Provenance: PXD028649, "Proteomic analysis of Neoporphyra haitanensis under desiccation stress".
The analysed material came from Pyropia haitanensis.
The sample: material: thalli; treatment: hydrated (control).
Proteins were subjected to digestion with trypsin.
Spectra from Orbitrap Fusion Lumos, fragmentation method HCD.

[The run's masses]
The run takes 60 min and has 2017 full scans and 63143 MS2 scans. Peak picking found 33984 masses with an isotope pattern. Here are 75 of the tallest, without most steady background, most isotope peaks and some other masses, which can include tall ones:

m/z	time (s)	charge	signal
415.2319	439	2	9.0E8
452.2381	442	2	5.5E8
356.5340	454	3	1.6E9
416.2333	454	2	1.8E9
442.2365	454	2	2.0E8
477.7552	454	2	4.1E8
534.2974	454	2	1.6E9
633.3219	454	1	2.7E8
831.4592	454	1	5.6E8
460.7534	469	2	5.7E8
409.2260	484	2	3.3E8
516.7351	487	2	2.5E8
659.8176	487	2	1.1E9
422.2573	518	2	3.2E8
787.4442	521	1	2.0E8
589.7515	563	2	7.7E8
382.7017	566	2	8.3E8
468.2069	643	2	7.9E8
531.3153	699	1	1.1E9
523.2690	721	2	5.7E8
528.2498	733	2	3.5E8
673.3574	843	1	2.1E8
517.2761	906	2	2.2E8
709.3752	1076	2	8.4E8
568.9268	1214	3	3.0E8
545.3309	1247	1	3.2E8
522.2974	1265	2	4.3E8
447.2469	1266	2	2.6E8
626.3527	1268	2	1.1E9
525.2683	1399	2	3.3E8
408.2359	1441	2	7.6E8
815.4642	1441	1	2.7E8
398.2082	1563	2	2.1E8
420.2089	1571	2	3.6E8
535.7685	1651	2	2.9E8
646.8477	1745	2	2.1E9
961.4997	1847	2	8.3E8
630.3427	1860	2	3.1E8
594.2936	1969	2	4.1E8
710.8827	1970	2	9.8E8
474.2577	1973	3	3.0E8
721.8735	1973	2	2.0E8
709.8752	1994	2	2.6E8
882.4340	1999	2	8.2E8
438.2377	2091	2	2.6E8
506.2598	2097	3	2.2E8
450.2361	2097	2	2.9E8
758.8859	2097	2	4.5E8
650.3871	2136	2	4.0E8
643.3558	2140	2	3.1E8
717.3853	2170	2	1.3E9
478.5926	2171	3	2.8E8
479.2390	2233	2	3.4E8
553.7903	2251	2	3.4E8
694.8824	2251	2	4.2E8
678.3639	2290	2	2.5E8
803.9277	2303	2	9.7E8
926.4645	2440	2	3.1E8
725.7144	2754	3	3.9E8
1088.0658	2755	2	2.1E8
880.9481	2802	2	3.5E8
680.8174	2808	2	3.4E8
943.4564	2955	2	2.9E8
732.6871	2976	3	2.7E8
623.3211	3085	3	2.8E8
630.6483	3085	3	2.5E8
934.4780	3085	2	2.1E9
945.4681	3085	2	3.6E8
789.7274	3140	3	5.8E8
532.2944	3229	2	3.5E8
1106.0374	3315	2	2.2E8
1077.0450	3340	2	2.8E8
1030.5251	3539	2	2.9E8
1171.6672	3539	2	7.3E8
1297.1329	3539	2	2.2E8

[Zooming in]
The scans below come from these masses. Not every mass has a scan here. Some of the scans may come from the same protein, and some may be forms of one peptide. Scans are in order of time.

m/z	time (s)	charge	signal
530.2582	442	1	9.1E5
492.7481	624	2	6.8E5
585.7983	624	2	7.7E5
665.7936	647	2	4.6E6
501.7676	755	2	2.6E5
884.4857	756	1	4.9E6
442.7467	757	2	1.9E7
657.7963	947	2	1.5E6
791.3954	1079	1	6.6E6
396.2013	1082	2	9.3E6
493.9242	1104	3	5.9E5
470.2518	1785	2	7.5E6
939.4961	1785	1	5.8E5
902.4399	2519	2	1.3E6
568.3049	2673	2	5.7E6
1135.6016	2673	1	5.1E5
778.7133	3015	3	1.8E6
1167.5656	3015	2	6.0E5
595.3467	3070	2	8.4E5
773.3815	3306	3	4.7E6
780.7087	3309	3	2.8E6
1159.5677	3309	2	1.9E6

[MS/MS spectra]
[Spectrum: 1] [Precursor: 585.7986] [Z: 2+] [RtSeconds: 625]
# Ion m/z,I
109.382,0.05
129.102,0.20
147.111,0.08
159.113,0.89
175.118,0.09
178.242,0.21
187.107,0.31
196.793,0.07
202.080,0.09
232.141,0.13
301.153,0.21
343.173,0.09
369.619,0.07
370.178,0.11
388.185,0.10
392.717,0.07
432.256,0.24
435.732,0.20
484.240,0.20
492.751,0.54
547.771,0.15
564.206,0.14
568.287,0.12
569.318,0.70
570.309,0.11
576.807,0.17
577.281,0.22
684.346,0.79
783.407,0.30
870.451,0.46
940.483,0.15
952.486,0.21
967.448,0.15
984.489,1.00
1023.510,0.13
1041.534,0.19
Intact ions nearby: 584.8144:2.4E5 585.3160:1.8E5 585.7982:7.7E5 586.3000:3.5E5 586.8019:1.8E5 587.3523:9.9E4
Rank 1: SVNSVDHSIGR
Estimated confidence: 0.99
Other contenders: nothing close
Source protein: Photosystem I reaction center subunit II (psaD, M9PRS0, Pyropia haitanensis)
Peak assignments: 159.113 -> a2; 175.118 -> y1; 187.107 -> b2; 232.141 -> y2; 301.153 -> b3; 370.178 -> b7²⁺; 388.185 -> b4; 432.256 -> y4; 435.732 -> y8²⁺; 484.240 -> y9-NH3²⁺; 492.751 -> y9²⁺; 569.318 -> y5; 577.281 -> prec-NH3²⁺; 684.346 -> y6; 783.407 -> y7; 870.451 -> y8; 967.448 -> y9-NH3; 984.489 -> y9

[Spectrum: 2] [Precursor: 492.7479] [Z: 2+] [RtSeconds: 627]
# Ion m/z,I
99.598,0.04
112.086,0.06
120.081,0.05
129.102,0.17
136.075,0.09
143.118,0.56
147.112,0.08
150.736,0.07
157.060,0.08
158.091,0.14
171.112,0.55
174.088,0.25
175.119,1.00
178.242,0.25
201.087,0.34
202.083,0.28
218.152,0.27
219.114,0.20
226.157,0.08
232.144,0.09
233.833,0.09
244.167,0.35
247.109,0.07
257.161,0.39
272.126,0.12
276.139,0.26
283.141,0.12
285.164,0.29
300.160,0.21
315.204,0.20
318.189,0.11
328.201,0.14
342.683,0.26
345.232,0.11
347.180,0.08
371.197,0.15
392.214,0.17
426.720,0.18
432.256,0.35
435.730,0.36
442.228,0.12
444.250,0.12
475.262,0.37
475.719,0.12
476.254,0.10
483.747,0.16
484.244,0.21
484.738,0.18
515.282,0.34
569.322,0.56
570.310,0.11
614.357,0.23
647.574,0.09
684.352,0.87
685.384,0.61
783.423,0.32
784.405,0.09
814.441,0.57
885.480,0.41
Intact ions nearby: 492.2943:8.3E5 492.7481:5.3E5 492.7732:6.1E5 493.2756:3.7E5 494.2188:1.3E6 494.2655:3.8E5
Against scan 1, this peptide measures about 186.10 Da lighter. The two peak together, so the shorter may have broken off the longer in the ion source. The peaks in common include that scan's y1, y2, y4, y5, y6, y7 and y8²⁺. Shifted by that mass: that scan's b4 to 202.083 (b2 here).
Rank 1: NSVDHSIGR
Estimated confidence: 0.99
Other contenders: nothing close
Source protein: Photosystem I reaction center subunit II (psaD, M9PRS0, Pyropia haitanensis)
Peak assignments: 158.091 -> y1-NH3; 174.088 -> a2; 175.119 -> y1; 202.083 -> b2; 232.144 -> y2; 283.141 -> b3-H2O; 285.164 -> y5²⁺; 328.201 -> y3-NH3; 342.683 -> y6²⁺; 345.232 -> y3; 392.214 -> y7²⁺; 426.720 -> y8-H2O²⁺; 432.256 -> y4; 435.730 -> y8²⁺; 483.747 -> prec-H2O²⁺; 484.244 -> prec-NH3²⁺; 569.322 -> y5; 684.352 -> y6; 783.423 -> y7

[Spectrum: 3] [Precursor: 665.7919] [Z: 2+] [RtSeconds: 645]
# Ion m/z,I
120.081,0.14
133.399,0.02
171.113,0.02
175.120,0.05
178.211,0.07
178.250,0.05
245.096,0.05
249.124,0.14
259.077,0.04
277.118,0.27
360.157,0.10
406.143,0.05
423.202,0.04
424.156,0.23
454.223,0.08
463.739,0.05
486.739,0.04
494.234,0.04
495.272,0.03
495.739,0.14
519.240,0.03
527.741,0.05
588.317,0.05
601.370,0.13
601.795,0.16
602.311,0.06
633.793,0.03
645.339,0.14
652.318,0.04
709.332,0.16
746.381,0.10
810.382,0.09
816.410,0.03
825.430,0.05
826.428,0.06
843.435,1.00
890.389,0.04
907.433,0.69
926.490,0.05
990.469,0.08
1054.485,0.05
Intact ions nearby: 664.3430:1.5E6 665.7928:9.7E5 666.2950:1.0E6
Rank 1: FEM(+15.99)PTGGTATM(+15.99)R
Estimated confidence: 0.99
Other contenders: nothing close
Source protein: Photosystem I reaction center subunit II (psaD, M9PRS0, Pyropia haitanensis)
Peak assignments: 120.081 -> immonium F; 175.120 -> y1; 245.096 -> int(M(+15.99)P); 249.124 -> a2; 277.118 -> b2; 360.157 -> b3-CH4SO; 406.143 -> b3-H2O; 423.202 -> y3; 424.156 -> b3; 454.223 -> y9²⁺; 494.234 -> y4; 495.739 -> y10-CH4SO²⁺; 527.741 -> y10²⁺; 588.317 -> y6-CH4SO; 633.793 -> prec-CH4SO²⁺; 645.339 -> y7-CH4SO; 652.318 -> y6; 709.332 -> y7; 746.381 -> y8-CH4SO; 810.382 -> y8; 843.435 -> y9-CH4SO; 890.389 -> b9-H2O; 907.433 -> y9; 990.469 -> y10-CH4SO; 1054.485 -> y10

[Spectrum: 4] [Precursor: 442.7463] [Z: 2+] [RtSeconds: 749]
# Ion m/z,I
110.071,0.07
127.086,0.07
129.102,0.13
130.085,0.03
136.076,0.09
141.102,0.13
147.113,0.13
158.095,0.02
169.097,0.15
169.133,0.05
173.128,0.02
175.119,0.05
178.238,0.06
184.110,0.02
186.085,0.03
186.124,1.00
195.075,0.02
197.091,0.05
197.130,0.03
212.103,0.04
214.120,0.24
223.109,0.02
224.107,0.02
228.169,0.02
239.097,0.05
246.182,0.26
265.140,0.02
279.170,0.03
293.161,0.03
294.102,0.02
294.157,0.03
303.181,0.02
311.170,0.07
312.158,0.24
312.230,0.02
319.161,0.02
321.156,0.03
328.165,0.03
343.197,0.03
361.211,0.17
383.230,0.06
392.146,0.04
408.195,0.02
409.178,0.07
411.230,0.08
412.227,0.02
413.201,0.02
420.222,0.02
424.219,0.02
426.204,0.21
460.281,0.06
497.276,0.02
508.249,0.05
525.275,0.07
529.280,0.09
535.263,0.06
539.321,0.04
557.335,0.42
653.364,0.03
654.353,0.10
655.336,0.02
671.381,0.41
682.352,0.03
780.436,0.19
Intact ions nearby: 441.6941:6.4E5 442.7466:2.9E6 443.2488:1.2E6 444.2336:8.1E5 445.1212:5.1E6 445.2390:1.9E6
Rank 1: NVNPVDVK
Estimated confidence: 0.99
Other contenders: nothing close
Source protein: Photosystem I reaction center subunit II (psaD, M9PRS0, Pyropia haitanensis)
Peak assignments: 129.102 -> y1-H2O; 130.085 -> y1-NH3; 147.113 -> y1; 169.133 -> int(PV-CO); 184.110 -> int(NP-CO); 186.124 -> a2; 197.091 -> b2-NH3; 197.130 -> int(PV); 212.103 -> int(NP); 214.120 -> b2; 246.182 -> y2; 279.170 -> y5²⁺; 312.158 -> int(PVD); 328.165 -> b3; 343.197 -> y3-H2O; 361.211 -> y3; 408.195 -> b4-NH3; 411.230 -> int(PVDV); 426.204 -> int(NPVD); 460.281 -> y4; 539.321 -> y5-H2O; 557.335 -> y5; 653.364 -> y6-H2O; 654.353 -> y6-NH3; 671.381 -> y6

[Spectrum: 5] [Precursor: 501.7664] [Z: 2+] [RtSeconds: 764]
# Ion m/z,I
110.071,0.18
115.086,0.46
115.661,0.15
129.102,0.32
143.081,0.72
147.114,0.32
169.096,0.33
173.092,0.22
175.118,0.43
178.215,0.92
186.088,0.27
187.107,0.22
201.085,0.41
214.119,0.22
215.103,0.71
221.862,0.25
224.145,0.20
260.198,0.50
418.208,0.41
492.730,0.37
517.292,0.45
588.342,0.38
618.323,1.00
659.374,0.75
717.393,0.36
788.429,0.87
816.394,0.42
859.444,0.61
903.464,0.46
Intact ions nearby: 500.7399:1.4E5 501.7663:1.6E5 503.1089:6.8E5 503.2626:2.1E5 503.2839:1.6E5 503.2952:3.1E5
Rank 1: VDAVTVGADR
Estimated confidence: 0.99
Other contenders: nothing close
Source protein: Uncharacterized protein (I4F81_001052, A0ACC3BLT0, Pyropia yezoensis)
Peak assignments: 175.118 -> y1; 187.107 -> a2; 215.103 -> b2; 418.208 -> y4; 618.323 -> y6; 717.393 -> y7; 788.429 -> y8; 903.464 -> y9

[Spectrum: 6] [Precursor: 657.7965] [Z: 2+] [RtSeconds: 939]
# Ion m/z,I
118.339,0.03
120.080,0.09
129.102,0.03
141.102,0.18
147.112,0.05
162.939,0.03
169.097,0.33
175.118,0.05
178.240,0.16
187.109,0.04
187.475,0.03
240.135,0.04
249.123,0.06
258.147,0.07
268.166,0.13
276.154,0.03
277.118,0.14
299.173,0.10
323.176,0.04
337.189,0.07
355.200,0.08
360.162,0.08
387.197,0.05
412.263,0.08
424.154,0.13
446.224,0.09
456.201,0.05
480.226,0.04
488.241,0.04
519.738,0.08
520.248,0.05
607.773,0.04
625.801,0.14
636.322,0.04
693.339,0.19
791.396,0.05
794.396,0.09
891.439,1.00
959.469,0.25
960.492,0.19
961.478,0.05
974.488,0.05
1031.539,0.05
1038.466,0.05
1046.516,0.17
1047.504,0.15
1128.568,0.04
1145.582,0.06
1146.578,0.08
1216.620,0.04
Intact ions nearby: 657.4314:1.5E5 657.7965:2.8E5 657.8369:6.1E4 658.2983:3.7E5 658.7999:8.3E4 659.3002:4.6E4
Against scan 3, the neutral mass is about 15.99 Da lighter. The peaks in common include scan 3's b2, b3 and y1. Shifted by that mass, divided by the ion's charge: scan 3's y6 to 636.322, y7 to 693.339, y8 to 794.396, y9 to 891.439, y9²⁺ to 446.224.
Rank 1: FEM(+15.99)PTGGTATMR
Estimated confidence: 0.99
Other contenders: nothing close
Source protein: Photosystem I reaction center subunit II (psaD, M9PRS0, Pyropia haitanensis)
Peak assignments: 120.080 -> immonium F; 175.118 -> y1; 249.123 -> a2; 277.118 -> b2; 424.154 -> b3; 446.224 -> y9²⁺; 519.738 -> y10²⁺; 625.801 -> prec-CH4SO²⁺; 636.322 -> y6; 693.339 -> y7; 794.396 -> y8; 891.439 -> y9; 1038.466 -> y10

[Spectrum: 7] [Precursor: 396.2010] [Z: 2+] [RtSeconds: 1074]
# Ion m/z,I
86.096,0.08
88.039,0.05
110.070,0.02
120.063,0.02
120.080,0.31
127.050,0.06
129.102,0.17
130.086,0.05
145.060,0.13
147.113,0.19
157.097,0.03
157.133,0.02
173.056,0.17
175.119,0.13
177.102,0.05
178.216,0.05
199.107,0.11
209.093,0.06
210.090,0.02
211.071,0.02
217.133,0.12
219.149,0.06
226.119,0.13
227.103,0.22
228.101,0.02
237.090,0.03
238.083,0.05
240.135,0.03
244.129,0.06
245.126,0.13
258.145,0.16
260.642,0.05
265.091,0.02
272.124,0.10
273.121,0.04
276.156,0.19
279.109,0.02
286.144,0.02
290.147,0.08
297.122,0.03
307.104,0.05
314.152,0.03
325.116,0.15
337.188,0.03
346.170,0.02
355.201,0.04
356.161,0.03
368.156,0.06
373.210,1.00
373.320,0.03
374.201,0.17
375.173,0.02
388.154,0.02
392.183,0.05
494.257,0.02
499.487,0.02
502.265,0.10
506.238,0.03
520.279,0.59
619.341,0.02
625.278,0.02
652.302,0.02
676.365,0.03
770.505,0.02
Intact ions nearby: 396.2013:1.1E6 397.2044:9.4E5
Rank 1: DGVFPEK
Estimated confidence: 0.99
Other contenders: nothing close
Source protein: Photosystem I reaction center subunit II (psaD, M9PRS0, Pyropia haitanensis)
Peak assignments: 88.039 -> a1; 120.080 -> immonium F; 129.102 -> y1-H2O; 130.086 -> y1-NH3; 145.060 -> a2; 147.113 -> y1; 157.097 -> int(GV); 173.056 -> b2; 199.107 -> int(PE-CO); 209.093 -> int(PE-H2O); 227.103 -> int(PE); 244.129 -> a3; 258.145 -> y2-H2O; 260.642 -> y4²⁺; 272.124 -> b3; 276.156 -> y2; 355.201 -> y3-H2O; 373.210 -> y3; 502.265 -> y4-H2O; 520.279 -> y4; 619.341 -> y5; 676.365 -> y6

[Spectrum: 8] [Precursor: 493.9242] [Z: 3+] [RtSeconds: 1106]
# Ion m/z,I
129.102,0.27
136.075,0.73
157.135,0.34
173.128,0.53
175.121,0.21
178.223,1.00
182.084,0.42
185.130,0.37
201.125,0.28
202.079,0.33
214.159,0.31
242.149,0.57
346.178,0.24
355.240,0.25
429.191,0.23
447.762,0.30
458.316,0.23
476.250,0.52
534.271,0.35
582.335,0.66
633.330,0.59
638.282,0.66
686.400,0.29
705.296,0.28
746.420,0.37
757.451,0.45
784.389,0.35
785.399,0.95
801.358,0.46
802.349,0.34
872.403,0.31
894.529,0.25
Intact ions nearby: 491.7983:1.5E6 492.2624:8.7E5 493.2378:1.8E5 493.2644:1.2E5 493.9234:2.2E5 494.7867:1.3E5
Rank 1: SNDPTAHAEVVAIR
Estimated confidence: 0.90
Other contenders: nothing close
Source protein: Uncharacterized protein (I4F81_002743, A0ACC3BR70, Pyropia yezoensis)
Peak assignments: 175.121 -> y1; 202.079 -> b2; 447.762 -> y8²⁺; 458.316 -> y4; 582.335 -> y11²⁺; 705.296 -> b7-H2O; 757.451 -> y7; 894.529 -> y8

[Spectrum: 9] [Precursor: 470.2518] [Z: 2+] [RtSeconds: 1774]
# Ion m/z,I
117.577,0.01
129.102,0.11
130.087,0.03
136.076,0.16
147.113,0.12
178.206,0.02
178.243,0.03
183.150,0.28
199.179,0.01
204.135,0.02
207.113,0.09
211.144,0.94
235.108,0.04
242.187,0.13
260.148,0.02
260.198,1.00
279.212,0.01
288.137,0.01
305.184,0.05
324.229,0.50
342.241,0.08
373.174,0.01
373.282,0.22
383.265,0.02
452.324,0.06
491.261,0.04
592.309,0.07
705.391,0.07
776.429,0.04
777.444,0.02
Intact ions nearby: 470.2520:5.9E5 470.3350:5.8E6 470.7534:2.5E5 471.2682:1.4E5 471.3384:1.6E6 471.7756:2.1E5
Rank 1: YAITWTGK
Estimated confidence: 0.99
Other contenders: nothing close
Source protein: Photosystem I reaction center subunit II (psaD, M9PRS0, Pyropia haitanensis)
Peak assignments: 129.102 -> y1-H2O; 130.087 -> y1-NH3; 136.076 -> immonium Y; 147.113 -> y1; 204.135 -> y2; 207.113 -> a2; 235.108 -> b2; 305.184 -> y3; 491.261 -> y4; 592.309 -> y5; 705.391 -> y6; 776.429 -> y7

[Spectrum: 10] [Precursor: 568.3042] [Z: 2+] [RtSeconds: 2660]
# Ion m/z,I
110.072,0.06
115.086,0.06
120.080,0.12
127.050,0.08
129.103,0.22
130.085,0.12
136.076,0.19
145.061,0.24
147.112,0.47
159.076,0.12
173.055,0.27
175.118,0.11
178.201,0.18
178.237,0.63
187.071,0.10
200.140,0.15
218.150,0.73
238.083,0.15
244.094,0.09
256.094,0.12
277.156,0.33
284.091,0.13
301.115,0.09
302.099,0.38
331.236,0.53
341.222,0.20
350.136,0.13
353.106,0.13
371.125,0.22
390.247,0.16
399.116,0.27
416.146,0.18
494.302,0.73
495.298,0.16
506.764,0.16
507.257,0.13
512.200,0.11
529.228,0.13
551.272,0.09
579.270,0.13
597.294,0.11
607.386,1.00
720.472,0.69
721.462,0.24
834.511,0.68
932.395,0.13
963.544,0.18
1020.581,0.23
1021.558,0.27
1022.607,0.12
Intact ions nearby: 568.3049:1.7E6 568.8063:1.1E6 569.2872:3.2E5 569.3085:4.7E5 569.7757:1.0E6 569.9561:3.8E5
Rank 1: N(+0.98)GENLLYLAK
Estimated confidence: 0.95
Other contenders: nothing close
Source protein: Photosystem I reaction center subunit II (psaD, M9PRS0, Pyropia haitanensis)
Peak assignments: 129.103 -> y1-H2O; 130.085 -> y1-NH3; 136.076 -> immonium Y; 145.061 -> a2; 147.112 -> y1; 159.076 -> int(GE-CO); 173.055 -> b2; 187.071 -> int(GE); 200.140 -> y2-H2O; 218.150 -> y2; 244.094 -> int(EN); 277.156 -> int(LY); 284.091 -> b3-H2O; 301.115 -> int(GEN); 302.099 -> b3; 331.236 -> y3; 341.222 -> int(NLL); 399.116 -> b4-NH3; 416.146 -> b4; 494.302 -> y4; 512.200 -> b5-NH3; 529.228 -> b5; 607.386 -> y5; 720.472 -> y6; 834.511 -> y7; 963.544 -> y8; 1020.581 -> y9

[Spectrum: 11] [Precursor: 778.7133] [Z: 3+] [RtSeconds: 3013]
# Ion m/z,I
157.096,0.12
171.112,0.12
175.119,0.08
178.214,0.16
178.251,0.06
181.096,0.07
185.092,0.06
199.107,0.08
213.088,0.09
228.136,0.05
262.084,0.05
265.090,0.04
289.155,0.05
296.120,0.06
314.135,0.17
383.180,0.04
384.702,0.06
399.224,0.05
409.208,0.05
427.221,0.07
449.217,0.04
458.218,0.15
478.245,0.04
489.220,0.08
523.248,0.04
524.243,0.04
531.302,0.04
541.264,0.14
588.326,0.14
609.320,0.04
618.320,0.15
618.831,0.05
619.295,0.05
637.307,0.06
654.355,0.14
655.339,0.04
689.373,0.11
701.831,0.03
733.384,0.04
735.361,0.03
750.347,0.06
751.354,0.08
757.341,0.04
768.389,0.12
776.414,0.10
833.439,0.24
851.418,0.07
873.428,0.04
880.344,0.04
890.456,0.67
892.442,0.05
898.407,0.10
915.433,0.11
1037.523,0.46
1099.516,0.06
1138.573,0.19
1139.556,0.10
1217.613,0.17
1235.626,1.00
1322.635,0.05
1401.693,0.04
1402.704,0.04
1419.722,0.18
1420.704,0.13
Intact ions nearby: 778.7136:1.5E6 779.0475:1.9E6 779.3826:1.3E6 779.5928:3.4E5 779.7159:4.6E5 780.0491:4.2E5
Rank 1: PDTINLNM(+15.99)PSPTFGGSTGGWLR
Estimated confidence: 0.99
Other contenders: nothing close
Source protein: Photosystem I reaction center subunit II (psaD, M9PRS0, Pyropia haitanensis)
Peak assignments: 171.112 -> int(PT-CO); 175.119 -> y1; 181.096 -> int(PT-H2O); 185.092 -> a2; 199.107 -> int(PT); 213.088 -> b2; 228.136 -> int(IN); 296.120 -> b3-H2O; 314.135 -> b3; 399.224 -> a4; 409.208 -> b4-H2O; 427.221 -> b4; 523.248 -> b5-H2O; 524.243 -> b5-NH3; 531.302 -> y4; 541.264 -> b5; 588.326 -> y5; 609.320 -> y12-H2O²⁺; 618.320 -> y12²⁺; 637.307 -> b6-NH3; 654.355 -> b6; 689.373 -> y6; 701.831 -> y14-NH3²⁺; 751.354 -> b7-NH3; 768.389 -> b7; 776.414 -> y7; 833.439 -> y8; 873.428 -> y9-NH3; 890.456 -> y9; 898.407 -> b8-NH3; 915.433 -> b8; 1037.523 -> y10; 1099.516 -> b10; 1138.573 -> y11; 1217.613 -> y12-H2O; 1235.626 -> y12; 1322.635 -> y13; 1401.693 -> y14-H2O; 1402.704 -> y14-NH3; 1419.722 -> y14

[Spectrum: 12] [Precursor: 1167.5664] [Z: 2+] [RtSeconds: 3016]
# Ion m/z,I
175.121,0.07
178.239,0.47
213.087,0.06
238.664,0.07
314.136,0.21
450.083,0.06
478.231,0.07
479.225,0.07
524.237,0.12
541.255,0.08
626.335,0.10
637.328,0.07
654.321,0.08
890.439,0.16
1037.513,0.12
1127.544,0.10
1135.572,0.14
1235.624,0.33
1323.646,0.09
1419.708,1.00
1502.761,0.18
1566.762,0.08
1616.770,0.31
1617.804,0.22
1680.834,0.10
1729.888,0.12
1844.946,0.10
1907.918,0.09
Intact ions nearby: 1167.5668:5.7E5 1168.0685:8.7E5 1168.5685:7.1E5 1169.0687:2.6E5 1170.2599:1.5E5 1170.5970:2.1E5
Same neutral mass as scan 11, in a different charge state and at about the same time. Shared peaks include that scan's b2, b3, b5, y1, y9, y10, y12 and y14.
Rank 1: PDTINLNM(+15.99)PSPTFGGSTGGWLR
Estimated confidence: 0.90
Other contenders: nothing close
Source protein: Photosystem I reaction center subunit II (psaD, M9PRS0, Pyropia haitanensis)
Peak assignments: 175.121 -> y1; 213.087 -> b2; 314.136 -> b3; 524.237 -> b5-NH3; 541.255 -> b5; 637.328 -> b6-NH3; 890.439 -> y9; 1037.513 -> y10; 1135.572 -> prec-CH4SO²⁺; 1235.624 -> y12; 1419.708 -> y14; 1566.762 -> y15; 1907.918 -> y18

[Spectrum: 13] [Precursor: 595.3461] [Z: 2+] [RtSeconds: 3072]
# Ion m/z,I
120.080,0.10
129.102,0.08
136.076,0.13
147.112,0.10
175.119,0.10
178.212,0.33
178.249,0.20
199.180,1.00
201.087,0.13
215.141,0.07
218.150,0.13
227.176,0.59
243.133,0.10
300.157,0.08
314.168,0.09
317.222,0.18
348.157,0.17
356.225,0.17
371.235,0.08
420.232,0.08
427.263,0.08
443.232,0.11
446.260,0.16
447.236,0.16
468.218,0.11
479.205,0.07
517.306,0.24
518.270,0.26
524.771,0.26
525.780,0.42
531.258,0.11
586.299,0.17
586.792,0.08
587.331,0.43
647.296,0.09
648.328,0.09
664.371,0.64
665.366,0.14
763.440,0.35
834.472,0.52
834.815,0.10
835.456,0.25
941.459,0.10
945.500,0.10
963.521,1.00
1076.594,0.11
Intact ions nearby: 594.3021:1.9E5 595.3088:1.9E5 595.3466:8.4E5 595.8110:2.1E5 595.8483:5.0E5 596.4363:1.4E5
Rank 1: LLEAVFAEVAK
Estimated confidence: 0.99
Other contenders: nothing close
Source protein: Uncharacterized protein (I4F81_005234, A0ACC3BX93, Pyropia yezoensis)
Peak assignments: 120.080 -> immonium F; 129.102 -> y1-H2O; 147.112 -> y1; 199.180 -> a2; 201.087 -> int(EA); 215.141 -> int(LE-CO); 218.150 -> y2; 227.176 -> b2; 243.133 -> int(LE); 300.157 -> int(EAV); 317.222 -> y3; 348.157 -> int(FAE); 356.225 -> b3; 427.263 -> b4; 446.260 -> y4; 517.306 -> y5; 664.371 -> y6; 763.440 -> y7; 834.472 -> y8; 945.500 -> y9-H2O; 963.521 -> y9; 1076.594 -> y10

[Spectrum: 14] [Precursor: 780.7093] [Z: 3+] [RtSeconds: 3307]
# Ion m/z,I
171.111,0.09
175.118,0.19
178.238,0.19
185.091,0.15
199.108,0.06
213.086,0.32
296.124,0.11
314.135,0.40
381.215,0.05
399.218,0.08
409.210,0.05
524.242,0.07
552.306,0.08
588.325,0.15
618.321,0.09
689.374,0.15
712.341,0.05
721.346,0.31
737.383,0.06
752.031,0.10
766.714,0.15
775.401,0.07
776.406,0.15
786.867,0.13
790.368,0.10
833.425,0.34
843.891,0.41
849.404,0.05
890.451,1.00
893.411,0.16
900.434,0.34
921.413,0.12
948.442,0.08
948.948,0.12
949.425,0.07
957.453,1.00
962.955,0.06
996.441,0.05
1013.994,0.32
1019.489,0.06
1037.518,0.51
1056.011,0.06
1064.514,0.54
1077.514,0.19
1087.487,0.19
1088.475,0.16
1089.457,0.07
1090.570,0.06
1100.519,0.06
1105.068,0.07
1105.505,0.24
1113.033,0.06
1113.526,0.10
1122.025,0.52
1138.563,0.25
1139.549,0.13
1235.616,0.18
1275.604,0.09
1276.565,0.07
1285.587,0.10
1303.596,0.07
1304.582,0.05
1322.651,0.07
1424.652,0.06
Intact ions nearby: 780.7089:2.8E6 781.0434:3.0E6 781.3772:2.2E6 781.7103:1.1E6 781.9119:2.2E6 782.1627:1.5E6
Rank 1: unidentified

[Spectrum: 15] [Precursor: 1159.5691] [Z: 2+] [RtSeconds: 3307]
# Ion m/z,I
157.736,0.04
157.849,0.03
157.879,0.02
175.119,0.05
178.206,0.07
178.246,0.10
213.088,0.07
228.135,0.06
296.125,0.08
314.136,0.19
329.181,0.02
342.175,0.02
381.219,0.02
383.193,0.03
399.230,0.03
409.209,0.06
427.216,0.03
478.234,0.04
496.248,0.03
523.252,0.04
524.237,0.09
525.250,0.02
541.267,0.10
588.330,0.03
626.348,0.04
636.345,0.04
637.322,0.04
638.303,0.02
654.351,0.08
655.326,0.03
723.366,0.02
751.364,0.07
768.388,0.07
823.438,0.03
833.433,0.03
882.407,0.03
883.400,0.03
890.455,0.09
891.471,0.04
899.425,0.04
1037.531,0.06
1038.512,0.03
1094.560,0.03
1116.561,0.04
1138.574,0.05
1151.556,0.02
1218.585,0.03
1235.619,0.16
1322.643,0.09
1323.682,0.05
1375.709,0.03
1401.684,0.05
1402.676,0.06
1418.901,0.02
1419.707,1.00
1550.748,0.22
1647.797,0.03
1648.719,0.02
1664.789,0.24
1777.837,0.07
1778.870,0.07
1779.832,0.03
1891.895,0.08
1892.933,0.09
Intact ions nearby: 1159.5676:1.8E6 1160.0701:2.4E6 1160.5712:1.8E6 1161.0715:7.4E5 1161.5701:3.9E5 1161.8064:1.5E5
Compared with scan 11, this peptide measures about 15.99 Da lighter. Recurring here: scan 11's y5, y8, y9, y10, y11, y12, y13 and y14. Moved by the same mass: scan 11's b8 to 899.425.
Rank 1: PDTINLNMPSPTFGGSTGGWLR
Estimated confidence: 0.99
Other contenders: nothing close
Source protein: Photosystem I reaction center subunit II (psaD, M9PRS0, Pyropia haitanensis)
Peak assignments: 175.119 -> y1; 213.088 -> b2; 228.135 -> int(IN); 296.125 -> b3-H2O; 314.136 -> b3; 329.181 -> int(TIN); 342.175 -> int(NLN); 383.193 -> int(PSPT); 409.209 -> b4-H2O; 427.216 -> b4; 523.252 -> b5-H2O; 524.237 -> b5-NH3; 541.267 -> b5; 588.330 -> y5; 626.348 -> a6; 636.345 -> b6-H2O; 637.322 -> b6-NH3; 654.351 -> b6; 751.364 -> b7-NH3; 768.388 -> b7; 833.433 -> y8; 882.407 -> b8-NH3; 890.455 -> y9; 899.425 -> b8; 1037.531 -> y10; 1138.574 -> y11; 1218.585 -> y12-NH3; 1235.619 -> y12; 1322.643 -> y13; 1401.684 -> y14-H2O; 1402.676 -> y14-NH3; 1419.707 -> y14; 1550.748 -> y15; 1664.789 -> y16; 1777.837 -> y17; 1891.895 -> y18

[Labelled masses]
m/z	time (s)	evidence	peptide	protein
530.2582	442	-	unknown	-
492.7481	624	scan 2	NSVDHSIGR	psaD
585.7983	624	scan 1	SVNSVDHSIGR	psaD
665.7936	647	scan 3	FEM(+15.99)PTGGTATM(+15.99)R	psaD
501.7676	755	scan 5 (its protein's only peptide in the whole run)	VDAVTVGADR	Uncharacterized protein (A0ACC3BLT0) (rests on one peptide)
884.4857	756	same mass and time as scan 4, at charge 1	NVNPVDVK	psaD
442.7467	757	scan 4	NVNPVDVK	psaD
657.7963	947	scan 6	FEM(+15.99)PTGGTATMR	psaD
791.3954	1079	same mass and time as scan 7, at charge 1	DGVFPEK	psaD
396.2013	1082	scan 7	DGVFPEK	psaD
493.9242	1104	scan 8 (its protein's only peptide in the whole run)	SNDPTAHAEVVAIR	Uncharacterized protein (A0ACC3BR70) (rests on one peptide)
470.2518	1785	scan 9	YAITWTGK	psaD
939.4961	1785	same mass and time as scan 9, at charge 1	YAITWTGK	psaD
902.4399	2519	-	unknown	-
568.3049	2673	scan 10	N(+0.98)GENLLYLAK	psaD
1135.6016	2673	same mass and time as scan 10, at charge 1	N(+0.98)GENLLYLAK	psaD
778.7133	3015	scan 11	PDTINLNM(+15.99)PSPTFGGSTGGWLR	psaD
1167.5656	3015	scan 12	PDTINLNM(+15.99)PSPTFGGSTGGWLR	psaD
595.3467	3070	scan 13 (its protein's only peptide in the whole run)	LLEAVFAEVAK	Uncharacterized protein (A0ACC3BX93) (rests on one peptide)
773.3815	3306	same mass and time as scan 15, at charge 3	PDTINLNMPSPTFGGSTGGWLR	psaD
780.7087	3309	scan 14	unknown	-
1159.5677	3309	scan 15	PDTINLNMPSPTFGGSTGGWLR	psaD

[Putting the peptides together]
- Scans 1, 2, 3, 4, 6, 7, 9, 10, 11, 12 and 15: 8 peptides of Photosystem I reaction center subunit II (psaD, M9PRS0, Pyropia haitanensis). These scans cover residues 2-23, 31-38, 43-64, 102-108 and 115-133 of its 141 residues.